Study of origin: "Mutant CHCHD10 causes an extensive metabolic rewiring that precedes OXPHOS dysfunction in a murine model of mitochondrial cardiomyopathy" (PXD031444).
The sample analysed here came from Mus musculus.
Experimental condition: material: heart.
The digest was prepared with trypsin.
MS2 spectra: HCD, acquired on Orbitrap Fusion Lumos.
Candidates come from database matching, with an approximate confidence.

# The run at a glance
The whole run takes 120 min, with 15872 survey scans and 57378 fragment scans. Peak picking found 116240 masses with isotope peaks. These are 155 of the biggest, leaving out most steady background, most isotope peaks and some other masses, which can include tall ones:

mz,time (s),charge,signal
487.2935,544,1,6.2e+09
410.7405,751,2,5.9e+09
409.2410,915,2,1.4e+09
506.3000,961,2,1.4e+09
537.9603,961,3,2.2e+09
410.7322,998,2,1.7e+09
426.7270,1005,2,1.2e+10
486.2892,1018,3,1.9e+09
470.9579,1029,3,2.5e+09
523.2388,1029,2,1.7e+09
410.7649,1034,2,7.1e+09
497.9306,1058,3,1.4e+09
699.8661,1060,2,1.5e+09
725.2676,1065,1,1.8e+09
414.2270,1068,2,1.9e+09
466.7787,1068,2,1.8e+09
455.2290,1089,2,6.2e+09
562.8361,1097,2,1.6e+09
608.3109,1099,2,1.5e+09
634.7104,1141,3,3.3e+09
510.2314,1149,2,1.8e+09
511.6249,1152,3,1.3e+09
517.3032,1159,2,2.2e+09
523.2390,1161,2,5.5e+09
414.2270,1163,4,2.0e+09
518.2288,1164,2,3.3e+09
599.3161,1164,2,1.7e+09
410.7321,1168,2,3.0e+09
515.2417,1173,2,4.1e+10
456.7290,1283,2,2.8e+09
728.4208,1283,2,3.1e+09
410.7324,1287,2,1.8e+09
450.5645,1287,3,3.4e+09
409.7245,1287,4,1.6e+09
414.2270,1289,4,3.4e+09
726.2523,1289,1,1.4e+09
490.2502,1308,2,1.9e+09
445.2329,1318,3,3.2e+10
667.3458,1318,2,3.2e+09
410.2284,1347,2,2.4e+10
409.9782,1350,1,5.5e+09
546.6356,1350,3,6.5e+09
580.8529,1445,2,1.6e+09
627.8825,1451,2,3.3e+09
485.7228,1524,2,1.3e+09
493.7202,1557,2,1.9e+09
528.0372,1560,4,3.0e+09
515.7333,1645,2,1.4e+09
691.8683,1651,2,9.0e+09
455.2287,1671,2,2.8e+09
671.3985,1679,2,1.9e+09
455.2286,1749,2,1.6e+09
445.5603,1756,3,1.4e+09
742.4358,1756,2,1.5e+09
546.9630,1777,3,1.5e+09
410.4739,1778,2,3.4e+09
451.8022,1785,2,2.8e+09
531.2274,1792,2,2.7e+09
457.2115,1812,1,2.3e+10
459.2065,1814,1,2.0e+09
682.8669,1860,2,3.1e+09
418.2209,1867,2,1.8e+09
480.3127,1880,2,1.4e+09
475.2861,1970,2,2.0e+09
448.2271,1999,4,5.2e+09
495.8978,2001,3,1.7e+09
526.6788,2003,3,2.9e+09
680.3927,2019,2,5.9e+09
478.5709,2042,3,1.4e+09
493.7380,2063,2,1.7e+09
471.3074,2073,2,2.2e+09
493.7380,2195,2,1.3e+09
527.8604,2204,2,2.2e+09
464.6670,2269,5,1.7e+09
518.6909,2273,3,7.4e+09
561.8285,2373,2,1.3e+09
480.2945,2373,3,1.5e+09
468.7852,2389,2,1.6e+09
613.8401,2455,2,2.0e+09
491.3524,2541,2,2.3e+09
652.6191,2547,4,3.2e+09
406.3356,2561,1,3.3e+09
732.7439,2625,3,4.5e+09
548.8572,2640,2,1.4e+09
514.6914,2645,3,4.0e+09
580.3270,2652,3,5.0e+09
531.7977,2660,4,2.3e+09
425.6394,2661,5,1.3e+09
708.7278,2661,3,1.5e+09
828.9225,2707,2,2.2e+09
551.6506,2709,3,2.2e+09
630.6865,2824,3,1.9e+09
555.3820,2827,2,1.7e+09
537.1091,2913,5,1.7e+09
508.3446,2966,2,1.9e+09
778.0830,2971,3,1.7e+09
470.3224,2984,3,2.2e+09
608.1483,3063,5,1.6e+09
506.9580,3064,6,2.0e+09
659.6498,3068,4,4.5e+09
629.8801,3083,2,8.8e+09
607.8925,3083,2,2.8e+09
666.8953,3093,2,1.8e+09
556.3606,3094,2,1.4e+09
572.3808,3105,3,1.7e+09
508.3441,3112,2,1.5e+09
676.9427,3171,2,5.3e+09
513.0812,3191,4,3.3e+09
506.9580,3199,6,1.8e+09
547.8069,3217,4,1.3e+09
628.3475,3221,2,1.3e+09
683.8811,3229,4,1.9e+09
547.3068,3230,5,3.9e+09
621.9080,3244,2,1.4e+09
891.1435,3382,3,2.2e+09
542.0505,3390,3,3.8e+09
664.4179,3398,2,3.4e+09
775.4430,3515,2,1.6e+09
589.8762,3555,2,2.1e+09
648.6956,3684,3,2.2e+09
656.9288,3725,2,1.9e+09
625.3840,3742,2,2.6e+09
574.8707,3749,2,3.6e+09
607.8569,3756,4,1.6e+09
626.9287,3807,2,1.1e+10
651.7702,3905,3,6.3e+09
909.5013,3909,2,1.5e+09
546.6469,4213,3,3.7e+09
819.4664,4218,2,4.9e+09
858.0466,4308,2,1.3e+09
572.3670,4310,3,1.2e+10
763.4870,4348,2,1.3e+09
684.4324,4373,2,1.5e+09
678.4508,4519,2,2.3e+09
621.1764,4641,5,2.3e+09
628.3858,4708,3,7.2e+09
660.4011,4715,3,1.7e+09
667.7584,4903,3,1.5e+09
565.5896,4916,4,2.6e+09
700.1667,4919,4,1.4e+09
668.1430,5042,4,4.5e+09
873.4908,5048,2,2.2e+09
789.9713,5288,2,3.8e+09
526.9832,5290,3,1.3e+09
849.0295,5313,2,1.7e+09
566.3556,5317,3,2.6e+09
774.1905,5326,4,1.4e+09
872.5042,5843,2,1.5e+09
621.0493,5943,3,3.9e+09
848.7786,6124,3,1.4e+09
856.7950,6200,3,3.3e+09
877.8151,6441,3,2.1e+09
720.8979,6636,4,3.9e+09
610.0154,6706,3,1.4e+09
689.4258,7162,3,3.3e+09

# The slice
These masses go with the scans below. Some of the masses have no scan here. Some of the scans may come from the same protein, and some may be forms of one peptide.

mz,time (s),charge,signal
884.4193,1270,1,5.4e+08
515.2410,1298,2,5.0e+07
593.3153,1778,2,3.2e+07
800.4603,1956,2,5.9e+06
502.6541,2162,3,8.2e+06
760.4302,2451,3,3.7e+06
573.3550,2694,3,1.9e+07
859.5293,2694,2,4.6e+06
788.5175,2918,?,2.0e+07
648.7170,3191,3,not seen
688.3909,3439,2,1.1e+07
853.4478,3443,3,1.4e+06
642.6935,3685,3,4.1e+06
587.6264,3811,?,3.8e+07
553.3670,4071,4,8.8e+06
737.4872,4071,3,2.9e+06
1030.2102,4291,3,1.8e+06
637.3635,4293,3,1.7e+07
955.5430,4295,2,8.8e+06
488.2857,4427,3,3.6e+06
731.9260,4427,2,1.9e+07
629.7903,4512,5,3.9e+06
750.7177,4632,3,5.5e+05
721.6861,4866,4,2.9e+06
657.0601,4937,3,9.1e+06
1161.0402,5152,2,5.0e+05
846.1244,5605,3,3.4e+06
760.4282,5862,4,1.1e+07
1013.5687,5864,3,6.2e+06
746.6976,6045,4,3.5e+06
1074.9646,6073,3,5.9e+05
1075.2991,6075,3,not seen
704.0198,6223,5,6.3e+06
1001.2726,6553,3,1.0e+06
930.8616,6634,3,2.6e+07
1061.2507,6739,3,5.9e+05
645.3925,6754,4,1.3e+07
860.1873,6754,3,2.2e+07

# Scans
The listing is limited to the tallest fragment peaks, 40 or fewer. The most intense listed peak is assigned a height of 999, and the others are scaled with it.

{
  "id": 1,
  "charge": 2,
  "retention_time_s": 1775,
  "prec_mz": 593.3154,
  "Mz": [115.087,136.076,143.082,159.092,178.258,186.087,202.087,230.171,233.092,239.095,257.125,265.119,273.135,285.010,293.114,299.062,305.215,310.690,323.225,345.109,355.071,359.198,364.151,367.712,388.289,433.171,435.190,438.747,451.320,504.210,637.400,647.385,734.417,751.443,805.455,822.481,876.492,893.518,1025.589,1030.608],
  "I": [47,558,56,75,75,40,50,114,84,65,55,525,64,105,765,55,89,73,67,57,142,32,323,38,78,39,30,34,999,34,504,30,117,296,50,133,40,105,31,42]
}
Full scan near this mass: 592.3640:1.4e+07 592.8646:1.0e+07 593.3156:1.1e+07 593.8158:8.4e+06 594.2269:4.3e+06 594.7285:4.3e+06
Peaks accounted for:
115.087: internal-AA-28
136.076: imm(Y)
143.082: internal-AA
159.092: imm(W)
186.087: internal-AN
257.125: internal-AAN
265.119: a2
293.114: b2
305.215: cleaved tag
364.151: b3
435.190: b4
438.747: y5-17^2+
451.320: y1
637.400: y2
734.417: y3-17
751.443: y3
805.455: y4-17
822.481: y4
876.492: y5-17
893.518: y5
Proposed peptide: YEAANWK[TMTpro]
Chance of being right: 0.98
Could also be: -
Source protein: Proteasome subunit alpha type-6 (Psma6, Q9QUM9)

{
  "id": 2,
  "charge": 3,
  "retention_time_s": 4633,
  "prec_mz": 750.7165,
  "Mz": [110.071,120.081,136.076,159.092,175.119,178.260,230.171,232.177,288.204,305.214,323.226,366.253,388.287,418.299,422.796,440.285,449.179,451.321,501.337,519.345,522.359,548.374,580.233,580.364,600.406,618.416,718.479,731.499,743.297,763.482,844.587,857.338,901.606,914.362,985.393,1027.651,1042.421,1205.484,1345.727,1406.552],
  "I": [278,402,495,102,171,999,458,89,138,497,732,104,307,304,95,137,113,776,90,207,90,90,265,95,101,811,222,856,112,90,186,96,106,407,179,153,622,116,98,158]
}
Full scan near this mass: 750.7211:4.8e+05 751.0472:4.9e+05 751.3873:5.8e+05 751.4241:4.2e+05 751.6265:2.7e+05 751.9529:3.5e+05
Peaks accounted for:
136.076: imm(Y)
175.119: y1
305.214: cleaved tag
418.299: b1
501.337: b2-18
519.345: b2
580.233: y5
600.406: b3-18
618.416: b3
731.499: b4
743.297: y6
844.587: b5
857.338: y7
901.606: b6
914.362: y8
985.393: y9
1027.651: b8-18
1042.421: y10
1205.484: y11
1406.552: y14
Proposed peptide: [TMTpro]-ITVIIGGSYGAGNYGMC[Carbamidomethyl]GR
Chance of being right: 0.99
Could also be: -
Source protein: Methylcrotonoyl-CoA carboxylase beta chain, mitochondrial (Mccc2, Q3ULD5)

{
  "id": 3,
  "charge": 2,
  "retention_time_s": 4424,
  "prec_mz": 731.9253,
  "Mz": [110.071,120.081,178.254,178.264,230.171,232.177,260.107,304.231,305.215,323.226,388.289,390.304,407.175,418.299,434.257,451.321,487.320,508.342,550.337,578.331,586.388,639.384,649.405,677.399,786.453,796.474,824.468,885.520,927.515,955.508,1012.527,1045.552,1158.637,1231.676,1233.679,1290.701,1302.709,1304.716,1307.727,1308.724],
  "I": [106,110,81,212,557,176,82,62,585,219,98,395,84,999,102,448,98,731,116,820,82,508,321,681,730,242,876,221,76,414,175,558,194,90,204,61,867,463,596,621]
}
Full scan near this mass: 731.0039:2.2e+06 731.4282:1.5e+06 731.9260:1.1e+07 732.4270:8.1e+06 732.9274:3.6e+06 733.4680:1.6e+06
Peaks accounted for:
120.081: imm(F)
260.107: internal-C[Carbamidomethyl]V
305.215: cleaved tag
390.304: a1
407.175: internal-C[Carbamidomethyl]VF
418.299: b1
451.321: y1
508.342: y2
550.337: a2
578.331: b2
639.384: y3
649.405: a3
677.399: b3
786.453: y4
796.474: a4
824.468: b4
885.520: y5
927.515: a5
955.508: b5
1012.527: b6
1045.552: y6
Proposed peptide: [TMTpro]-LC[Carbamidomethyl]VFMGK[TMTpro]
Chance of being right: 0.99
Could also be: -
Source protein: Acyl-Coenzyme A dehydrogenase family, member 12 (Acad12, D3Z7X0)

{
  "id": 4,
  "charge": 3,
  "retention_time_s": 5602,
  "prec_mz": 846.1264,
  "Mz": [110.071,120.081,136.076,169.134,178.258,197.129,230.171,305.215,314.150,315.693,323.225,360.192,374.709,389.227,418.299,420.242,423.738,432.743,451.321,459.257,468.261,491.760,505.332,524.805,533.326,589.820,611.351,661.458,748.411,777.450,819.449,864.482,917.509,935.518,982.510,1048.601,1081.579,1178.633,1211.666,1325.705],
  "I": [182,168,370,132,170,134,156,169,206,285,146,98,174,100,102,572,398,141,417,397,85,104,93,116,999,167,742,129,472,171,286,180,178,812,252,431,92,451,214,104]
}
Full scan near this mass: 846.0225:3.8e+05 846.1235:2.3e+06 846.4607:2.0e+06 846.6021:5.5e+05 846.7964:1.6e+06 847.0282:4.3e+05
Peaks accounted for:
110.071: imm(H)
120.081: imm(F)
136.076: imm(Y)
169.134: internal-PV-28
197.129: internal-PV
305.215: cleaved tag
360.192: internal-PVY
374.709: y3^2+
420.242: b1
451.321: y1
491.760: y5^2+
505.332: a2
533.326: b2
589.820: y7^2+
611.351: y2
748.411: y3
777.450: b4
819.449: y4
864.482: b5
917.509: b6-18
935.518: b6
982.510: y5
1048.601: b7
1081.579: y6
1178.633: y7
1211.666: b8
1325.705: y8
Proposed peptide: [TMTpro]-DIPFSAIYFPVYAHC[Carbamidomethyl]K[TMTpro]
Chance of being right: 0.99
Could also be: -
Source protein: Electrogenic aspartate/glutamate antiporter SLC25A12, mitochondrial (Slc25a12, Q8BH59)

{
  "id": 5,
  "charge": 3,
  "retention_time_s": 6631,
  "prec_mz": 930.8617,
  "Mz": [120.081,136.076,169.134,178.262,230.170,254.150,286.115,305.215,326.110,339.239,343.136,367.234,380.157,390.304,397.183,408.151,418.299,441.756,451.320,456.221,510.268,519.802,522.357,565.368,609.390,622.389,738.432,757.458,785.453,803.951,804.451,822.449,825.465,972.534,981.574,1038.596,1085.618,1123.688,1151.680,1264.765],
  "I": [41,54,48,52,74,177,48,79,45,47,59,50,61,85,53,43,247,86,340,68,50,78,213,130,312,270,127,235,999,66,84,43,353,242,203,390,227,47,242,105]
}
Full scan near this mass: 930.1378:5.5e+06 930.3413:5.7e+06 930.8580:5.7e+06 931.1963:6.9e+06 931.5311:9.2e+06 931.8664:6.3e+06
Peaks accounted for:
120.081: imm(F)
136.076: imm(Y)
254.150: internal-PVG
286.115: internal-GNN
305.215: cleaved tag
343.136: internal-GNNG
367.234: internal-PVGI
390.304: a1
418.299: b1
451.320: y1
522.357: y2
565.368: b2
609.390: y3
622.389: b3
738.432: y4
757.458: a4
785.453: b4
825.465: y5
972.534: y6
981.574: b6
1038.596: b7
1085.618: y7
1123.688: a8
1151.680: b8
1264.765: b9
Proposed peptide: [TMTpro]-IFGYPVGIIGNNGVLFSESAK[TMTpro]
Chance of being right: 0.99
Could also be: -
Source protein: Methylcrotonoyl-CoA carboxylase beta chain, mitochondrial (Mccc2, Q3ULD5)

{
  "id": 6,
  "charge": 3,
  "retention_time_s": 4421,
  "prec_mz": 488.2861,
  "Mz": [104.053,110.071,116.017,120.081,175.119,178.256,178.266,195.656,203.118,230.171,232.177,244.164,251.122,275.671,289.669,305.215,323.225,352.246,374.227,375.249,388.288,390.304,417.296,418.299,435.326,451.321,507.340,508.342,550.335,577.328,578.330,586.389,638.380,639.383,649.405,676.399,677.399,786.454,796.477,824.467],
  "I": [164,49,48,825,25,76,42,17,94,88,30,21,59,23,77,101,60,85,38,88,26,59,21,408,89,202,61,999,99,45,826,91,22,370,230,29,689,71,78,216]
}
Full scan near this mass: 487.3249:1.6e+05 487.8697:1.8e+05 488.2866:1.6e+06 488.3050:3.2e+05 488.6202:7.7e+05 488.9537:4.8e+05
The same neutral mass as scan 3, at another charge and at about the same time. Recurring here: that scan's b1, b2, b3, b4, y1, y2, y3 and y4.
Peaks accounted for:
104.053: imm(M)
120.081: imm(F)
305.215: cleaved tag
390.304: a1
418.299: b1
451.321: y1
508.342: y2
550.335: a2
578.330: b2
639.383: y3
649.405: a3
677.399: b3
786.454: y4
796.477: a4
824.467: b4
Proposed peptide: [TMTpro]-LC[Carbamidomethyl]VFMGK[TMTpro]
Chance of being right: 0.99
Could also be: -
Source protein: Acyl-Coenzyme A dehydrogenase family, member 12 (Acad12, D3Z7X0)

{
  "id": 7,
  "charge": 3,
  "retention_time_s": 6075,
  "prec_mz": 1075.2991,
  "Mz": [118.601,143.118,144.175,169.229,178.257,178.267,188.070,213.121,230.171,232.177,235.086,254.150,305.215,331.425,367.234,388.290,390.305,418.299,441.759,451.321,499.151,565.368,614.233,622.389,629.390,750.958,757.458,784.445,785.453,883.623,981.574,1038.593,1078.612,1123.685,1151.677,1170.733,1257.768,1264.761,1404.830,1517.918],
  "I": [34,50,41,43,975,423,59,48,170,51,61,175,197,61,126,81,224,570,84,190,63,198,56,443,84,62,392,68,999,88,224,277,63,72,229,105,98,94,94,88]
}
Peaks accounted for:
254.150: internal-PVG
305.215: cleaved tag
367.234: internal-PVGI
390.305: a1
418.299: b1
451.321: y1
565.368: b2
622.389: b3
629.390: y6^2+
757.458: a4
785.453: b4
883.623: y2
981.574: b6
1038.593: b7
1123.685: a8
1151.677: b8
1170.733: y5
1257.768: y6
1264.761: b9
1404.830: y7
1517.918: y8
Proposed peptide: [TMTpro]-IFGYPVGIIGNNGVLFSESAK[TMTpro]K[TMTpro] selected as M+1
Chance of being right: 0.90
Could also be: [TMTpro]-IFGYPVGIIGNN[Deamidated]GVLFSESAK[TMTpro]K[TMTpro], 0.05
Deamidation and a 13C precursor both add about 1 Da.
Source protein: Methylcrotonoyl-CoA carboxylase beta chain, mitochondrial (Mccc2, Q3ULD5)

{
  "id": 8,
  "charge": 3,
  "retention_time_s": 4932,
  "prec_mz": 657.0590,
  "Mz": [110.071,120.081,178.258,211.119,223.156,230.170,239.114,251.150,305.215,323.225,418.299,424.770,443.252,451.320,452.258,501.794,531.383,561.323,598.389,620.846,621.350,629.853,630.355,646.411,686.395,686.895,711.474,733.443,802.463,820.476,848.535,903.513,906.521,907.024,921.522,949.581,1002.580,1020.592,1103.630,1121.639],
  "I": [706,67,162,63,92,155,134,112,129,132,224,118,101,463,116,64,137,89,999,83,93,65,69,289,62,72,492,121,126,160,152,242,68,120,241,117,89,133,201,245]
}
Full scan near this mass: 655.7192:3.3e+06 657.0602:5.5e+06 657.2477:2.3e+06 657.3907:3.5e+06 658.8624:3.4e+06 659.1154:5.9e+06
Peaks accounted for:
110.071: imm(H)
120.081: imm(F)
211.119: internal-TH-28
223.156: internal-HL-28
239.114: internal-TH
251.150: internal-HL
305.215: cleaved tag
418.299: b1
424.770: y4^2+
451.320: y1
531.383: b2
598.389: y2
620.846: b9-18^2+
621.350: b9-18^2+ M+1
629.853: b9^2+
630.355: b9^2+ M+1
646.411: b3
686.395: b10^2+
686.895: b10^2+ M+1
711.474: y3
733.443: b4
802.463: b5-18
820.476: b5
848.535: y4
903.513: b6-18
921.522: b6
949.581: y5
1002.580: b7-18
1020.592: b7
1103.630: b8-18
1121.639: b8
Proposed peptide: [TMTpro]-LLDSSTVTHLFK[TMTpro]
Chance of being right: 0.99
Could also be: -
Source protein: Proteasome subunit alpha type-6 (Psma6, Q9QUM9)

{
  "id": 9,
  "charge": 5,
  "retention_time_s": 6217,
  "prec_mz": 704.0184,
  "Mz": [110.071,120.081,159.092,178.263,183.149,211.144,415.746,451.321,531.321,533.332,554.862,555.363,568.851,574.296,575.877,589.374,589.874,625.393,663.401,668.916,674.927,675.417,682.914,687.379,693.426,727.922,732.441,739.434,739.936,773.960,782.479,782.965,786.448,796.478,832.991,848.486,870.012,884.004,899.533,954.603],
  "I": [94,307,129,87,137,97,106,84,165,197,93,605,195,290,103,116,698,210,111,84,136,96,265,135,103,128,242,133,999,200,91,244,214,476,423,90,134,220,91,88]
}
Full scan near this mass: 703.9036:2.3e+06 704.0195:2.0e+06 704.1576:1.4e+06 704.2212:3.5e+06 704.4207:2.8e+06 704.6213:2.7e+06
Peaks accounted for:
120.081: imm(F)
159.092: imm(W)
183.149: internal-LP-28
211.144: internal-LP
451.321: y1
533.332: b5^2+
555.363: y4^2+
589.874: b6^2+
663.401: y6^2+
682.914: b7^2+
727.922: y7^2+
739.936: b8^2+
796.478: b9^2+
832.991: y9^2+
870.012: b10^2+
Proposed peptide: [TMTpro]-AK[TMTpro]AEGLWNLFLPLETDPEK[TMTpro]K[TMTpro]
Chance of being right: 0.99
Could also be: -
Source protein: Acyl-Coenzyme A dehydrogenase family, member 12 (Acad12, D3Z7X0)

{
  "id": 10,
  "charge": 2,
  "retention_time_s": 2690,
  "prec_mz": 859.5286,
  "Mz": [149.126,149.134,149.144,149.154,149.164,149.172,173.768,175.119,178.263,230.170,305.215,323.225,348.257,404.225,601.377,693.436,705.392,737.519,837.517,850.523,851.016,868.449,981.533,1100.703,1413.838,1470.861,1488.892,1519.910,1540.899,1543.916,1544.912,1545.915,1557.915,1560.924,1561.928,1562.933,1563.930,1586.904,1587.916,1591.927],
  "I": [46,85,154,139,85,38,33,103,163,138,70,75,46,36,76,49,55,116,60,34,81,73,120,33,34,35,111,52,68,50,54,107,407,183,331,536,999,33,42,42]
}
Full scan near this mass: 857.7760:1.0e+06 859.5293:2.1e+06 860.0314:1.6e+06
Peaks accounted for:
175.119: y1
305.215: cleaved tag
404.225: y4
601.377: b5^2+
693.436: b7^2+
705.392: y7
737.519: b1
850.523: parent-18^2+
851.016: parent-17^2+
868.449: y8
981.533: y9
1100.703: b4
1543.916: b9
1544.912: b9 M+1
Proposed peptide: [TMTpro]-K[TMTpro]IYSTLAGTR
Chance of being right: 0.99
Could also be: -
Source protein: Electrogenic aspartate/glutamate antiporter SLC25A12, mitochondrial (Slc25a12, Q8BH59)

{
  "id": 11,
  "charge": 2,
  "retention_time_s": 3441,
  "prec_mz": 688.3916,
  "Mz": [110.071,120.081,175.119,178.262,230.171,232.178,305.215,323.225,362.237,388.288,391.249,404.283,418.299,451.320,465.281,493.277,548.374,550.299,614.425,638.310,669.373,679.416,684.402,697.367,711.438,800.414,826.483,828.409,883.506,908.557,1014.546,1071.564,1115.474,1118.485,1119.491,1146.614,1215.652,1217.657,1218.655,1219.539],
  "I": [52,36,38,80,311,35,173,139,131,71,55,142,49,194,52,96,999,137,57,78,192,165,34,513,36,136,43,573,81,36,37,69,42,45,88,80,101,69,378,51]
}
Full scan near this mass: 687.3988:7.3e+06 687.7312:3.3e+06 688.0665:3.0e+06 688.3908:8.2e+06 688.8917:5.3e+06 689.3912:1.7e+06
Peaks accounted for:
120.081: imm(F)
305.215: cleaved tag
362.237: b1
451.320: y1
465.281: a2
493.277: b2
548.374: y2
550.299: b3
669.373: a4
679.416: y3
697.367: b4
800.414: a5
826.483: y4
828.409: b5
883.506: y5
1014.546: y6
Proposed peptide: [TMTpro]-GMGFMPK[TMTpro]
Chance of being right: 0.99
Could also be: -
Source protein: Coronin-6 (Coro6, Q920M5)

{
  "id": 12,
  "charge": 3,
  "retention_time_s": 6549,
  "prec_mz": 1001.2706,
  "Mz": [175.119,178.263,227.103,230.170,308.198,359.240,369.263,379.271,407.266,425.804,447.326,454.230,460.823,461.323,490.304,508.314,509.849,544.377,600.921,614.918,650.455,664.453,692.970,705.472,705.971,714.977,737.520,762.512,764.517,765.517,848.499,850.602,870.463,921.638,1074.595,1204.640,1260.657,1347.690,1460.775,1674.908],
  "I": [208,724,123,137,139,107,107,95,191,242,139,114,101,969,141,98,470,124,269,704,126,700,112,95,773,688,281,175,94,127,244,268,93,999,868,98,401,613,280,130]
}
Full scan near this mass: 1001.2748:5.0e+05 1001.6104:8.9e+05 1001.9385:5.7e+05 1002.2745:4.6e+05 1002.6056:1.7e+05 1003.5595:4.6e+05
Peaks accounted for:
175.119: y1
227.103: internal-EP
308.198: internal-PPL
359.240: y3
369.263: b1^2+
407.266: internal-PPLV
425.804: b2^2+
454.230: internal-PEVQ
461.323: b3^2+
508.314: internal-PPLVT
509.849: b4^2+
614.918: b6^2+
664.453: b7^2+
705.971: b8-18^2+
714.977: b8^2+
737.520: b1
762.512: b9-18^2+
848.499: y7
850.602: b2
921.638: b3
1074.595: y9
1260.657: y11
1347.690: y12
1460.775: y13
1674.908: y15
Proposed peptide: [TMTpro]-K[TMTpro]LAPPLVTLLSGEPEVQYVALR
Chance of being right: 0.99
Could also be: -
Source protein: AP-2 complex subunit beta (Ap2b1, Q9DBG3)

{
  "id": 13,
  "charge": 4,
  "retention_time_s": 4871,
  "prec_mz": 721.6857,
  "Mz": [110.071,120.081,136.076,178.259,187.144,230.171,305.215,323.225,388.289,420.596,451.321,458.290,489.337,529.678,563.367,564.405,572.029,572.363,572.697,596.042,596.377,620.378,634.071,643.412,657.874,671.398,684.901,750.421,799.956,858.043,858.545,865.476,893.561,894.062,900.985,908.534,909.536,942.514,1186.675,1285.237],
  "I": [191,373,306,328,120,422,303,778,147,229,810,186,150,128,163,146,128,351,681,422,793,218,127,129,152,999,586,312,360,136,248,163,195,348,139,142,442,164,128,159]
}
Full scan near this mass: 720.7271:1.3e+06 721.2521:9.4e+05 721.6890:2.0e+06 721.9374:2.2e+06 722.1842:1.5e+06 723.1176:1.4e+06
Peaks accounted for:
305.215: cleaved tag
451.321: y1
643.412: y6^2+
684.901: b11^2+
750.421: b12^2+
799.956: b13^2+
865.476: b14^2+
942.514: b16-18^2+
Proposed peptide: [TMTpro]-LNRLPAAGVGDMVMATVK[TMTpro]K[TMTpro]
Chance of being right: 0.90
Could also be: -
Source protein: Large ribosomal subunit protein uL14 (Rpl23, P62830)

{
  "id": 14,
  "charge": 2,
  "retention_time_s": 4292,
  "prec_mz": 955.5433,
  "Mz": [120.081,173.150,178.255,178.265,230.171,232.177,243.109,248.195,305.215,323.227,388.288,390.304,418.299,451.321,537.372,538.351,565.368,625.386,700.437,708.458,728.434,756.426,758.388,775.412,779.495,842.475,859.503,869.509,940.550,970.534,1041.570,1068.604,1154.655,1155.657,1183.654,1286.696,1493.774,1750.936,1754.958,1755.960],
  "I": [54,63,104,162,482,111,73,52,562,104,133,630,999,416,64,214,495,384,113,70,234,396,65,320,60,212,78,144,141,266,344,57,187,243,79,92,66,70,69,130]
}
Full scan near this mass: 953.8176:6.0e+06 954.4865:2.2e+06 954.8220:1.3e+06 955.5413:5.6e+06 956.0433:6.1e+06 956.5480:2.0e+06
Peaks accounted for:
120.081: imm(F)
243.109: internal-NQ
305.215: cleaved tag
390.304: a1
418.299: b1
451.321: y1
537.372: a2
538.351: y2
565.368: b2
625.386: y3
700.437: a3
728.434: b3
756.426: y4
842.475: b4
869.509: y5
940.550: y6
970.534: b5
1041.570: b6
1068.604: y7
1154.655: b7
1155.657: b7 M+1
Proposed peptide: [TMTpro]-IFYNQAIMSSK[TMTpro]
Chance of being right: 0.99
Could also be: -
Source protein: Methylcrotonoyl-CoA carboxylase beta chain, mitochondrial (Mccc2, Q3ULD5)

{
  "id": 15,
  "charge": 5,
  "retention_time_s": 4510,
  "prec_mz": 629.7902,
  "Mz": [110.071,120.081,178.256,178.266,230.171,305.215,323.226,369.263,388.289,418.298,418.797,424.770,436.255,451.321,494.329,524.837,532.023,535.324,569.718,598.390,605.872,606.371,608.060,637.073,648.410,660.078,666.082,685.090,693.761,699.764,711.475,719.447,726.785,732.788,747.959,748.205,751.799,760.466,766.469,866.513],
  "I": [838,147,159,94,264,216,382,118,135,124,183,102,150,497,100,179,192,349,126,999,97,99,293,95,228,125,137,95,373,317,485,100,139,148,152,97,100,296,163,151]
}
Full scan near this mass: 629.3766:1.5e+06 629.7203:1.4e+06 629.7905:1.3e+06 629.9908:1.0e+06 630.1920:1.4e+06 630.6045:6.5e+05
Against scan 8, this peptide measures about 1175.76 Da heavier. Shared peaks include that scan's y1, y2, y3 and y4^2+.
Peaks accounted for:
110.071: imm(H)
120.081: imm(F)
305.215: cleaved tag
369.263: b1^2+
418.797: b2^2+
424.770: y4^2+
451.321: y1
494.329: b5^3+
524.837: b4^2+
532.023: b6^3+
569.718: b7^3+
598.390: y2
608.060: b8^3+
637.073: b9^3+
666.082: b10^3+
699.764: b11^3+
711.475: y3
732.788: b12^3+
766.469: b13^3+
Proposed peptide: [TMTpro]-K[TMTpro]VPDK[TMTpro]LLDSSTVTHLFK[TMTpro]
Chance of being right: 0.99
Could also be: -
Source protein: Proteasome subunit alpha type-6 (Psma6, Q9QUM9)

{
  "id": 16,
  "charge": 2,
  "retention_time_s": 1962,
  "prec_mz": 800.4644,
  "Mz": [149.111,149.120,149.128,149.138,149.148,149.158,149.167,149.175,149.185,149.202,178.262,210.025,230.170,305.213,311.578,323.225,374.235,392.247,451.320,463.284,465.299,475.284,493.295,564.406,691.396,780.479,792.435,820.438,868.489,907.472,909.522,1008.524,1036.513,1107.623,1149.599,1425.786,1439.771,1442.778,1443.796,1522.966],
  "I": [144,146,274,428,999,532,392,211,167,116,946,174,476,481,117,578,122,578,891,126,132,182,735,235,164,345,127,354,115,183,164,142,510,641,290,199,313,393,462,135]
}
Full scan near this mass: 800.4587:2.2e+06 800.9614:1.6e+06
Peaks accounted for:
305.213: cleaved tag
392.247: b1
451.320: y1
465.299: a2
475.284: b2-18
493.295: b2
564.406: y2
691.396: b4
780.479: y4
820.438: b5
907.472: b6
909.522: y5
1008.524: a7
1036.513: b7
1107.623: y7
1149.599: b8
Proposed peptide: [TMTpro]-STPTESELK[TMTpro]
Chance of being right: 0.90
Could also be: -
Source protein: Trafficking protein particle complex subunit 2-like protein (Trappc2l, Q9JME7)

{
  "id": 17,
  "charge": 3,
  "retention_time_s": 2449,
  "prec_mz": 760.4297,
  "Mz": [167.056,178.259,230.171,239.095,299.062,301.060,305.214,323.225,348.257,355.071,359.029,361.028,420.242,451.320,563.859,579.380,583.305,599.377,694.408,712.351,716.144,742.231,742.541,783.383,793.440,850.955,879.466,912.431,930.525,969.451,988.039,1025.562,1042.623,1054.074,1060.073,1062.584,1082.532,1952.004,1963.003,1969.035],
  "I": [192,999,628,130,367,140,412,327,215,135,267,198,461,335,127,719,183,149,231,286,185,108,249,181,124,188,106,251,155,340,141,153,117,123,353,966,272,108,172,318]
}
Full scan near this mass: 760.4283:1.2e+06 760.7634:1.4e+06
Peaks accounted for:
305.214: cleaved tag
420.242: b1
451.320: y1
563.859: y5^2+
579.380: y3
583.305: b2
599.377: y6^2+
694.408: y4
712.351: b3
783.383: b4
793.440: b9^2+
850.955: b10^2+
879.466: b11^2+
912.431: b5
930.525: y12^2+
969.451: b6
1082.532: b7
Proposed peptide: [TMTpro]-DYEAEGIAK[TMTpro]DGAK[TMTpro]
Chance of being right: 0.99
Could also be: -
Source protein: Methylcrotonoyl-CoA carboxylase beta chain, mitochondrial (Mccc2, Q3ULD5)

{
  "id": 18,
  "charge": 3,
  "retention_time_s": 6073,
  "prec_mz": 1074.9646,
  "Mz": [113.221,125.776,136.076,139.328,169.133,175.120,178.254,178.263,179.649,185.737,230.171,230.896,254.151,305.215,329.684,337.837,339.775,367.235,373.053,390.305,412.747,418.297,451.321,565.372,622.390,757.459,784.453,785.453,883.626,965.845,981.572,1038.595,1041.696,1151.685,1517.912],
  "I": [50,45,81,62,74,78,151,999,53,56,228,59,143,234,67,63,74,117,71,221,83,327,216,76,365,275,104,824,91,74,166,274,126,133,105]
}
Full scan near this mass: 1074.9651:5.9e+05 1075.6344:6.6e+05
Relative to scan 5, the neutral mass is about 432.31 Da heavier. Shared peaks include scan 5's b1, b2, b3, b4, b6, b7, b8 and y1. Moved by the same mass: scan 5's y3 to 1041.696 (y4 here), y7 to 1517.912 (y8 here).
Peaks accounted for:
136.076: imm(Y)
254.151: internal-PVG
305.215: cleaved tag
367.235: internal-PVGI
390.305: a1
418.297: b1
451.321: y1
565.372: b2
622.390: b3
757.459: a4
785.453: b4
883.626: y2
981.572: b6
1038.595: b7
1041.696: y4
1151.685: b8
1517.912: y8
Proposed peptide: [TMTpro]-IFGYPVGIIGNNGVLFSESAK[TMTpro]K[TMTpro]
Chance of being right: 0.99
Could also be: -
Source protein: Methylcrotonoyl-CoA carboxylase beta chain, mitochondrial (Mccc2, Q3ULD5)

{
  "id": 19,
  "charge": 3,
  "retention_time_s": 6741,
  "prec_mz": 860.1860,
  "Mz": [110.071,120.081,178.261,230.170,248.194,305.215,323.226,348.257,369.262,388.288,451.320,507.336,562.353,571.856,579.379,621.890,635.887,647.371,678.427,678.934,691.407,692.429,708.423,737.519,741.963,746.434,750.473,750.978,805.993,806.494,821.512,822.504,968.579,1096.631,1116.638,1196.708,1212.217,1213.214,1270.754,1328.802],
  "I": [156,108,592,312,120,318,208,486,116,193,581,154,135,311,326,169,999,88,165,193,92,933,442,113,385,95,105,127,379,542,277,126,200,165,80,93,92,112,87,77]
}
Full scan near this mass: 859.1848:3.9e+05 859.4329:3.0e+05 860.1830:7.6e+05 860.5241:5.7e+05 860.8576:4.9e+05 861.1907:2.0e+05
Peaks accounted for:
120.081: imm(F)
305.215: cleaved tag
369.262: b1^2+
451.320: y1
507.336: b3^2+
562.353: y2-17
571.856: b4^2+
579.379: y2
635.887: b5^2+
692.429: b6^2+
708.423: y3
737.519: b1
741.963: b7^2+
805.993: b8^2+
806.494: b8^2+ M+1
821.512: y4
968.579: y5
1096.631: y6
Proposed peptide: [TMTpro]-K[TMTpro]LYEQLVQFIEQK[TMTpro]
Chance of being right: 0.99
Could also be: -
Source protein: Acyl-Coenzyme A dehydrogenase family, member 12 (Acad12, D3Z7X0)

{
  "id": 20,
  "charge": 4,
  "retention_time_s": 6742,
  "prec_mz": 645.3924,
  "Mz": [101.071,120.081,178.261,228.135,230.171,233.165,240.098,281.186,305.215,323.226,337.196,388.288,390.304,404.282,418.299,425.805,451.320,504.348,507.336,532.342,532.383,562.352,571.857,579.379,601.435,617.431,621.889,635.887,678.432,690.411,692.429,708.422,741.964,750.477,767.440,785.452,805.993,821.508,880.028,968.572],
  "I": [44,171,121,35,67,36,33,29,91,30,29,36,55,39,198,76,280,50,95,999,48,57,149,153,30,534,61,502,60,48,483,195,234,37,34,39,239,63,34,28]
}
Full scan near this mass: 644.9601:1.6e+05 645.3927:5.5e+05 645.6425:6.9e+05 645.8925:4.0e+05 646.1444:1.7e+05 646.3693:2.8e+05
The same neutral mass as scan 19, at another charge and at about the same time. Shared peaks include scan 19's b6^2+, b7^2+, b8^2+, y1, y2, y3, y4 and y5.
Peaks accounted for:
101.071: imm(Q)
120.081: imm(F)
228.135: internal-VQ
305.215: cleaved tag
425.805: b2^2+
451.320: y1
507.336: b3^2+
562.352: y2-17
571.857: b4^2+
579.379: y2
635.887: b5^2+
690.411: y3-18
692.429: b6^2+
708.422: y3
741.964: b7^2+
805.993: b8^2+
821.508: y4
968.572: y5
Proposed peptide: [TMTpro]-K[TMTpro]LYEQLVQFIEQK[TMTpro]
Chance of being right: 0.99
Could also be: -
Source protein: Acyl-Coenzyme A dehydrogenase family, member 12 (Acad12, D3Z7X0)

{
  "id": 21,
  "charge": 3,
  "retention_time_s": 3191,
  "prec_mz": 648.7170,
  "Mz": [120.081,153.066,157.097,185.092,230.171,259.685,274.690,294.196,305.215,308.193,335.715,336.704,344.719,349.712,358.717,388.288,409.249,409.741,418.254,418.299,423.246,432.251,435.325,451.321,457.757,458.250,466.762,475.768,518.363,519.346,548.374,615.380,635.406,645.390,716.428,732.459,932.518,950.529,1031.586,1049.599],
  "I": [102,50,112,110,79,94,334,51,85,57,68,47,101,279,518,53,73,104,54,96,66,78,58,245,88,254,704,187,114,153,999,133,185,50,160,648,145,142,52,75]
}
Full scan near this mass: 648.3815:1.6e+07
Peaks accounted for: no ion series assigned
Proposed peptide: none found

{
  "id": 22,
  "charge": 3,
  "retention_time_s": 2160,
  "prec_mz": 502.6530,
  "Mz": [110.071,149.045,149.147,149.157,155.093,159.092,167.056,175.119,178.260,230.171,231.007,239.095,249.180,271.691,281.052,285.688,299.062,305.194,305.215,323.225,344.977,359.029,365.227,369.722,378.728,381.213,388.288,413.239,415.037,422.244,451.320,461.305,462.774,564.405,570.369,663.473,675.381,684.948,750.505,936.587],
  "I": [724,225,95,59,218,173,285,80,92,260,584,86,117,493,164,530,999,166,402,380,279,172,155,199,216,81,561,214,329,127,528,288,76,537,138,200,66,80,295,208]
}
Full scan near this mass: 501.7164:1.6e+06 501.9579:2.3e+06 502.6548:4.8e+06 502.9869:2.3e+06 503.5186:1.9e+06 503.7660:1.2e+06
Peaks accounted for: no ion series assigned
Proposed peptide: not identified

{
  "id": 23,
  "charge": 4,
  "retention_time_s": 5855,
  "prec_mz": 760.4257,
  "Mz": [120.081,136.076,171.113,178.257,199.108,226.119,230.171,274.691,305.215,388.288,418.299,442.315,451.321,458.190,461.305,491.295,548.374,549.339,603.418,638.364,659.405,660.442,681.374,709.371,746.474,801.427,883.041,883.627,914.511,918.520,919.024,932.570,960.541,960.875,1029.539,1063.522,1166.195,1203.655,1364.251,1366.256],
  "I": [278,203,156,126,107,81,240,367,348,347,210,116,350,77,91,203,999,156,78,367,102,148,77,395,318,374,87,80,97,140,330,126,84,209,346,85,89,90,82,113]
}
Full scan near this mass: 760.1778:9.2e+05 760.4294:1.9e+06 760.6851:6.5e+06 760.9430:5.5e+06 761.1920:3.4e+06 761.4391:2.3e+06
Peaks accounted for:
120.081: imm(F)
136.076: imm(Y)
171.113: internal-GL
199.108: internal-PT
274.691: y2^2+
305.215: cleaved tag
451.321: y1
458.190: internal-PSGSE
491.295: b1
548.374: y2
603.418: internal-GLK[TMTpro]
638.364: b2
660.442: internal-GGLK[TMTpro]
746.474: y4
801.427: b3
914.511: b4
918.520: b10^2+
1029.539: b5
1203.655: y9
Proposed peptide: [TMTpro]-WFYIDFGGLK[TMTpro]PSGSEPTPK[TMTpro]
Chance of being right: 0.99
Could also be: -
Source protein: Electrogenic aspartate/glutamate antiporter SLC25A12, mitochondrial (Slc25a12, Q8BH59)

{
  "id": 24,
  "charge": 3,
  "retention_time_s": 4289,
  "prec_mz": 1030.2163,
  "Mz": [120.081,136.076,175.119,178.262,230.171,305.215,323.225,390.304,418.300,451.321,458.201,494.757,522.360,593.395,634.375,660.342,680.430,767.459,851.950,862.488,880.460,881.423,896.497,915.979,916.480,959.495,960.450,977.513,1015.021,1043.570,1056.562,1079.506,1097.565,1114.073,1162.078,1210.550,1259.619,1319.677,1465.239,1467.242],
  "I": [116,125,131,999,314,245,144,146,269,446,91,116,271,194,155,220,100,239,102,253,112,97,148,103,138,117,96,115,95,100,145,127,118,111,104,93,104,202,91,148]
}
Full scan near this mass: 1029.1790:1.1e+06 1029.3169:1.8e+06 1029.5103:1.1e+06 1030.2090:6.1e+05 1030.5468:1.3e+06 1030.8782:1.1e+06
Peaks accounted for:
120.081: imm(F)
305.215: cleaved tag
390.304: a1
418.300: b1
451.321: y1
458.201: internal-DDRA
522.360: y2
593.395: y3
634.375: b3
660.342: b9^2+
680.430: y4
767.459: y5
851.950: b13^2+
862.488: b5
880.460: b14^2+
896.497: y6
915.979: b15^2+
916.480: b15^2+ M+1
959.495: b16^2+
977.513: b6
1015.021: b17-17^2+
1043.570: y7
1056.562: y18^2+
1114.073: y19^2+
1319.677: b9
Proposed peptide: [TMTpro]-LSELDDRADALQAGASQFESSAAK[TMTpro]
Chance of being right: 0.90
Could also be: -
Source protein: Vesicle-associated membrane protein 1 (Vamp1, Q62442)

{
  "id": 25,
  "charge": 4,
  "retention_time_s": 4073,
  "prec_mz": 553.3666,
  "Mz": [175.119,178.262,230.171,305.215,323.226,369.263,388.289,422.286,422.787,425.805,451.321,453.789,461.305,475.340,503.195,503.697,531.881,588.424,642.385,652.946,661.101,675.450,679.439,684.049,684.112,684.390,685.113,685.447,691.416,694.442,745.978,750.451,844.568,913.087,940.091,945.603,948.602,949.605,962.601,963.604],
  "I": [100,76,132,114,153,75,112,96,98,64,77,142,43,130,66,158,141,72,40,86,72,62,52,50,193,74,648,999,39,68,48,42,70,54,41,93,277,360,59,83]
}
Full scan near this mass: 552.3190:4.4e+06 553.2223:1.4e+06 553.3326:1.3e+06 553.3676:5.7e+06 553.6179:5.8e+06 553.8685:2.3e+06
Peaks accounted for:
175.119: y1
305.215: cleaved tag
369.263: b1^2+
425.805: b2^2+
453.789: y5^2+
475.340: b3^2+
531.881: b4^2+
588.424: b5^2+
652.946: b6^2+
745.978: b8^2+
Proposed peptide: [TMTpro]-K[TMTpro]LVILEGELK[TMTpro]R
Chance of being right: 0.99
Could also be: -
Source protein: Tropomyosin alpha-4 chain (Tpm4, Q6IRU2)

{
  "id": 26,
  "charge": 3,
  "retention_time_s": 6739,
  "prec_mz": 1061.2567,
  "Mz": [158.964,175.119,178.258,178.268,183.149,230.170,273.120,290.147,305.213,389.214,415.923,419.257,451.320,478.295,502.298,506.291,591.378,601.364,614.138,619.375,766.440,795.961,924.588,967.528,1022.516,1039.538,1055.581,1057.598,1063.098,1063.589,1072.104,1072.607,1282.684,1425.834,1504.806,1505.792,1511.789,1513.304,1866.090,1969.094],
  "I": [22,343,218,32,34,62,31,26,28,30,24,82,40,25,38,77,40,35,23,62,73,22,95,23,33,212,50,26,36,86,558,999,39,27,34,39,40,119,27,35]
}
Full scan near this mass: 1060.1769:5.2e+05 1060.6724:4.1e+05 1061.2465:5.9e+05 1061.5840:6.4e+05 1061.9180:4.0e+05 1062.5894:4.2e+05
Peaks accounted for:
175.119: y1
273.120: y2-17
290.147: y2
305.213: cleaved tag
389.214: y3
419.257: b1
478.295: a2
502.298: y4
506.291: b2
591.378: a3
601.364: y5
619.375: b3
766.440: b4
924.588: y8
1022.516: b7-17
1039.538: b7
1055.581: parent-17^3+
1063.098: y19-18^2+
1063.589: y19-17^2+
1072.104: y19^2+
1072.607: y19^2+ M+1
1282.684: b21-17^2+
1425.834: y12-17
Proposed peptide: [TMTpro]-NSLFTGDPLGTGQFSFQRPLLVLVDR
Chance of being right: 0.90
Could also be: -
Source protein: Sec1 family domain-containing protein 1 (Scfd1, Q8BRF7)

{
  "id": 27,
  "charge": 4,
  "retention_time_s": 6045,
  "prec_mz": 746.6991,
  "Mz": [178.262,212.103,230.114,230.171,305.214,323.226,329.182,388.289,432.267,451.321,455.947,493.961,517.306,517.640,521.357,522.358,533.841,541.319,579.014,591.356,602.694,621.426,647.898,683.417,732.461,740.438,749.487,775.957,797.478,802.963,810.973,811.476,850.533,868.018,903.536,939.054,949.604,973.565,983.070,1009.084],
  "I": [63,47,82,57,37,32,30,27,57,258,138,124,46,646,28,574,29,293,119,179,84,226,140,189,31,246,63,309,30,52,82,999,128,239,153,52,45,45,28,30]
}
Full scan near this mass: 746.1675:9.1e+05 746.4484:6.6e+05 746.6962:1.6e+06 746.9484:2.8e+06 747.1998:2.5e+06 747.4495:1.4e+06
Peaks accounted for:
212.103: internal-TQ-18
230.114: internal-TQ
305.214: cleaved tag
329.182: internal-VTQ
451.321: y1
522.358: y2
533.841: b4^2+
591.356: b5^2+
621.426: y3
647.898: b6^2+
683.417: b7^2+
732.461: y4-17
740.438: b8^2+
749.487: y4
775.957: b9^2+
802.963: b10-17^2+
811.476: b10^2+
850.533: y5
868.018: b11^2+
903.536: b12^2+
939.054: b13^2+
949.604: y6
973.565: b14-18^2+
1009.084: b15-18^2+
Proposed peptide: [TMTpro]-SK[TMTpro]LEDIANAALAASAVTQVAK[TMTpro]
Chance of being right: 0.99
Could also be: -
Source protein: Sec1 family domain-containing protein 1 (Scfd1, Q8BRF7)

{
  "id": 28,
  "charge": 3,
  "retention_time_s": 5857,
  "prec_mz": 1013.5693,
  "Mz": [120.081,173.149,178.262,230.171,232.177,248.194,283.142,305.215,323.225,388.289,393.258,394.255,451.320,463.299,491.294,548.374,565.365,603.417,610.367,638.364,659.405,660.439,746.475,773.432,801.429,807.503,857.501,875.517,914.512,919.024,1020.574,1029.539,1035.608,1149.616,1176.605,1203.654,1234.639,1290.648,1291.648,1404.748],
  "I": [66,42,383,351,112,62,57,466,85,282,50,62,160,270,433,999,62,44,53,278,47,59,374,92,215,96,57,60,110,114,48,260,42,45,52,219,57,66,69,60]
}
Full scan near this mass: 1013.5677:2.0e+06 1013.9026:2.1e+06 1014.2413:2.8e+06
Same neutral mass as scan 23, in a different charge state and at about the same time. The peaks in common include that scan's b2, b3, b4, b5, y1, y2, y4 and y9.
Peaks accounted for:
120.081: imm(F)
305.215: cleaved tag
451.320: y1
463.299: a1
491.294: b1
548.374: y2
603.417: internal-GLK[TMTpro]
610.367: a2
638.364: b2
660.439: internal-GGLK[TMTpro]
746.475: y4
773.432: a3
801.429: b3
857.501: y5-18
875.517: y5
914.512: b4
1029.539: b5
1176.605: b6
1203.654: y9
1290.648: b8
1291.648: b8 M+1
Proposed peptide: [TMTpro]-WFYIDFGGLK[TMTpro]PSGSEPTPK[TMTpro]
Chance of being right: 0.99
Could also be: -
Source protein: Electrogenic aspartate/glutamate antiporter SLC25A12, mitochondrial (Slc25a12, Q8BH59)

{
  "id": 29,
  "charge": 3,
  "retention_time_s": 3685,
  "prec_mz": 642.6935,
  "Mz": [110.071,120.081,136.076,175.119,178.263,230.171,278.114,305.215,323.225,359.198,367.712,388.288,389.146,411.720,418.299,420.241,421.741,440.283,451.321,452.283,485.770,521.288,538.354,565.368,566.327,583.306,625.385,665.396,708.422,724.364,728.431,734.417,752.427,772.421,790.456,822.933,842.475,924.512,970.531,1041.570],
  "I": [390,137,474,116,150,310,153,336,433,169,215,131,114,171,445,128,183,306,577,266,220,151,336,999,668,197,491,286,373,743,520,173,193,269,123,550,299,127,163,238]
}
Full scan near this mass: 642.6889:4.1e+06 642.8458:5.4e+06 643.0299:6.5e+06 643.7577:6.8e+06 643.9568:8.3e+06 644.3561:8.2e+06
Relative to scan 14, this peptide measures about 15.99 Da heavier. Recurring here: scan 14's b2, b3, b4, b5, b6, y1, y2 and y3. Moved by the same mass: that scan's y4 to 772.421.
Peaks accounted for:
120.081: imm(F)
136.076: imm(Y)
278.114: internal-YN
305.215: cleaved tag
418.299: b1
451.321: y1
538.354: y2
565.368: b2
625.385: y3
708.422: y4-64
728.431: b3
772.421: y4
842.475: b4
970.531: b5
1041.570: b6
Proposed peptide: [TMTpro]-IFYNQAIM[Oxidation]SSK[TMTpro]
Chance of being right: 0.99
Could also be: -
Source protein: Methylcrotonoyl-CoA carboxylase beta chain, mitochondrial (Mccc2, Q3ULD5)

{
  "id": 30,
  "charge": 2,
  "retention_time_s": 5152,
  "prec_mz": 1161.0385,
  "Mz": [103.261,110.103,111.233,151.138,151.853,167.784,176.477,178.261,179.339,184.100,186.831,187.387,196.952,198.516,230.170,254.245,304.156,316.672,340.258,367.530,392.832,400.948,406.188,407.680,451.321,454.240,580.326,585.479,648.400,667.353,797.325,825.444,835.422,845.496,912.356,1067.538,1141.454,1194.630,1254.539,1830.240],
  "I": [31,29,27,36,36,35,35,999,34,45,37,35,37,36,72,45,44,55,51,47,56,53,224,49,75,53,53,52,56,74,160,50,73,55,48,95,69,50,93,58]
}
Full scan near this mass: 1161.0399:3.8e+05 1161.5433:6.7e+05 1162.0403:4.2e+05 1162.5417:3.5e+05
Peaks accounted for:
406.188: y3
580.326: b3
667.353: b4
797.325: y6
835.422: b5-18
912.356: y7
1067.538: b7
1141.454: y9
1254.539: y10
Proposed peptide: [TMTpro]-SSTSWVDITQDFEDAC[Carbamidomethyl]R
Chance of being right: 0.90
Could also be: -
Source protein: N-alpha-acetyltransferase 35, NatC auxiliary subunit (Naa35, Q6PHQ8)

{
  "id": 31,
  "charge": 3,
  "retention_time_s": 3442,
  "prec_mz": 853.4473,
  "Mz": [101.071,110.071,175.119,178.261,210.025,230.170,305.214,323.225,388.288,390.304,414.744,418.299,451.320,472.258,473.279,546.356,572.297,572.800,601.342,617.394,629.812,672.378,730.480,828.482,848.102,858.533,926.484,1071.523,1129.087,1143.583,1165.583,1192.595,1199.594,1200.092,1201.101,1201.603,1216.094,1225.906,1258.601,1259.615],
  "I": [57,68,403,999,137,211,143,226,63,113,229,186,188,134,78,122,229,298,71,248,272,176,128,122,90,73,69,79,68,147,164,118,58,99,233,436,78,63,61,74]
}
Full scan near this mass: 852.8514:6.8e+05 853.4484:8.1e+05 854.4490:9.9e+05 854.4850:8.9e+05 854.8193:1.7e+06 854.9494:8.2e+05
Peaks accounted for:
101.071: imm(Q)
175.119: y1
305.214: cleaved tag
390.304: a1
414.744: y7^2+
418.299: b1
472.258: y8^2+
473.279: y4
546.356: b2
572.297: y10^2+
572.800: y10^2+ M+1
601.342: y5
617.394: b3
629.812: y11^2+
672.378: y6
730.480: b4
828.482: y7
858.533: b5
926.484: y8-17
1143.583: y10
1192.595: b19^2+
1258.601: y11
1259.615: y11 M+1
Proposed peptide: [TMTpro]-IQALQQQADDAEDRAQGLQR
Chance of being right: 0.99
Could also be: -
Source protein: Tropomyosin alpha-4 chain (Tpm4, Q6IRU2)

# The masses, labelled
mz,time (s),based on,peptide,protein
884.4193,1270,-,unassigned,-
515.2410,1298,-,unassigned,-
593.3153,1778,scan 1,YEAANWK[TMTpro],Psma6
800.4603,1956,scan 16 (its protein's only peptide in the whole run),[TMTpro]-STPTESELK[TMTpro],Trappc2l (rests on one peptide)
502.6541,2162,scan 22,unassigned,-
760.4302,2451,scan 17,[TMTpro]-DYEAEGIAK[TMTpro]DGAK[TMTpro],Mccc2
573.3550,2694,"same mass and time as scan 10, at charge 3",[TMTpro]-K[TMTpro]IYSTLAGTR,Slc25a12
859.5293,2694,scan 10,[TMTpro]-K[TMTpro]IYSTLAGTR,Slc25a12
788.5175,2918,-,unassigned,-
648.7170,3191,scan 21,unassigned,-
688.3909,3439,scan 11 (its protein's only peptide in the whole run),[TMTpro]-GMGFMPK[TMTpro],Coro6 (rests on one peptide)
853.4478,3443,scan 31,[TMTpro]-IQALQQQADDAEDRAQGLQR,Tpm4
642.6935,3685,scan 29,[TMTpro]-IFYNQAIM[Oxidation]SSK[TMTpro],Mccc2
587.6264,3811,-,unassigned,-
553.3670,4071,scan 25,[TMTpro]-K[TMTpro]LVILEGELK[TMTpro]R,Tpm4
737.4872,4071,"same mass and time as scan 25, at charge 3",[TMTpro]-K[TMTpro]LVILEGELK[TMTpro]R,Tpm4
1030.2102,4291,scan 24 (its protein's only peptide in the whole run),[TMTpro]-LSELDDRADALQAGASQFESSAAK[TMTpro],Vamp1 (rests on one peptide)
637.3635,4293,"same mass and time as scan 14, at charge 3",[TMTpro]-IFYNQAIMSSK[TMTpro],Mccc2
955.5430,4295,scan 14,[TMTpro]-IFYNQAIMSSK[TMTpro],Mccc2
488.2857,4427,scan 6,[TMTpro]-LC[Carbamidomethyl]VFMGK[TMTpro],Acad12
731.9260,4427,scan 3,[TMTpro]-LC[Carbamidomethyl]VFMGK[TMTpro],Acad12
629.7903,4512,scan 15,[TMTpro]-K[TMTpro]VPDK[TMTpro]LLDSSTVTHLFK[TMTpro],Psma6
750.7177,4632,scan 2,[TMTpro]-ITVIIGGSYGAGNYGMC[Carbamidomethyl]GR,Mccc2
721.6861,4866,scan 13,[TMTpro]-LNRLPAAGVGDMVMATVK[TMTpro]K[TMTpro],Rpl23
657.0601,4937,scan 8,[TMTpro]-LLDSSTVTHLFK[TMTpro],Psma6
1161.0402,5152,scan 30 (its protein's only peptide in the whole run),[TMTpro]-SSTSWVDITQDFEDAC[Carbamidomethyl]R,Naa35 (rests on one peptide)
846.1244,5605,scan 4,[TMTpro]-DIPFSAIYFPVYAHC[Carbamidomethyl]K[TMTpro],Slc25a12
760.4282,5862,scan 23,[TMTpro]-WFYIDFGGLK[TMTpro]PSGSEPTPK[TMTpro],Slc25a12
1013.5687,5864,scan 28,[TMTpro]-WFYIDFGGLK[TMTpro]PSGSEPTPK[TMTpro],Slc25a12
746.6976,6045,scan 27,[TMTpro]-SK[TMTpro]LEDIANAALAASAVTQVAK[TMTpro],Scfd1
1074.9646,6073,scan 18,[TMTpro]-IFGYPVGIIGNNGVLFSESAK[TMTpro]K[TMTpro],Mccc2
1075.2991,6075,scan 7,[TMTpro]-IFGYPVGIIGNNGVLFSESAK[TMTpro]K[TMTpro] selected as M+1,Mccc2
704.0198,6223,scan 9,[TMTpro]-AK[TMTpro]AEGLWNLFLPLETDPEK[TMTpro]K[TMTpro],Acad12
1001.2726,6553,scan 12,[TMTpro]-K[TMTpro]LAPPLVTLLSGEPEVQYVALR,Ap2b1
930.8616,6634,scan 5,[TMTpro]-IFGYPVGIIGNNGVLFSESAK[TMTpro],Mccc2
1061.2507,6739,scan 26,[TMTpro]-NSLFTGDPLGTGQFSFQRPLLVLVDR,Scfd1
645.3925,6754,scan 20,[TMTpro]-K[TMTpro]LYEQLVQFIEQK[TMTpro],Acad12
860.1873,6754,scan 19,[TMTpro]-K[TMTpro]LYEQLVQFIEQK[TMTpro],Acad12

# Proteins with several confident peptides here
- Scans 1, 8 and 15: 3 peptides of Proteasome subunit alpha type-6 (Psma6, Q9QUM9). These scans cover residues 55-71 and 96-102 of its 246 residues.
- Scans 2, 5, 7, 14, 17, 18 and 29: 5 peptides of Methylcrotonoyl-CoA carboxylase beta chain, mitochondrial (Mccc2, Q3ULD5). These scans cover residues 194-204, 362-383, 412-424 and 437-455 of its 563 residues.
- Scans 3, 6, 9, 19 and 20: 3 peptides of Acyl-Coenzyme A dehydrogenase family, member 12 (Acad12, D3Z7X0). These scans cover residues 156-168, 199-218 and 328-334 of its 555 residues.
- Scans 4, 10, 23 and 28: 3 peptides of Electrogenic aspartate/glutamate antiporter SLC25A12, mitochondrial (Slc25a12, Q8BH59). These scans cover residues 234-243, 491-506 and 604-622 of its 677 residues.
- Scans 25 and 31: 2 peptides of Tropomyosin alpha-4 chain (Tpm4, Q6IRU2). These scans cover residues 14-33 and 132-142 of its 248 residues.
- Scans 26 and 27: 2 peptides of Sec1 family domain-containing protein 1 (Scfd1, Q8BRF7). These scans cover residues 122-142 and 235-260 of its 639 residues.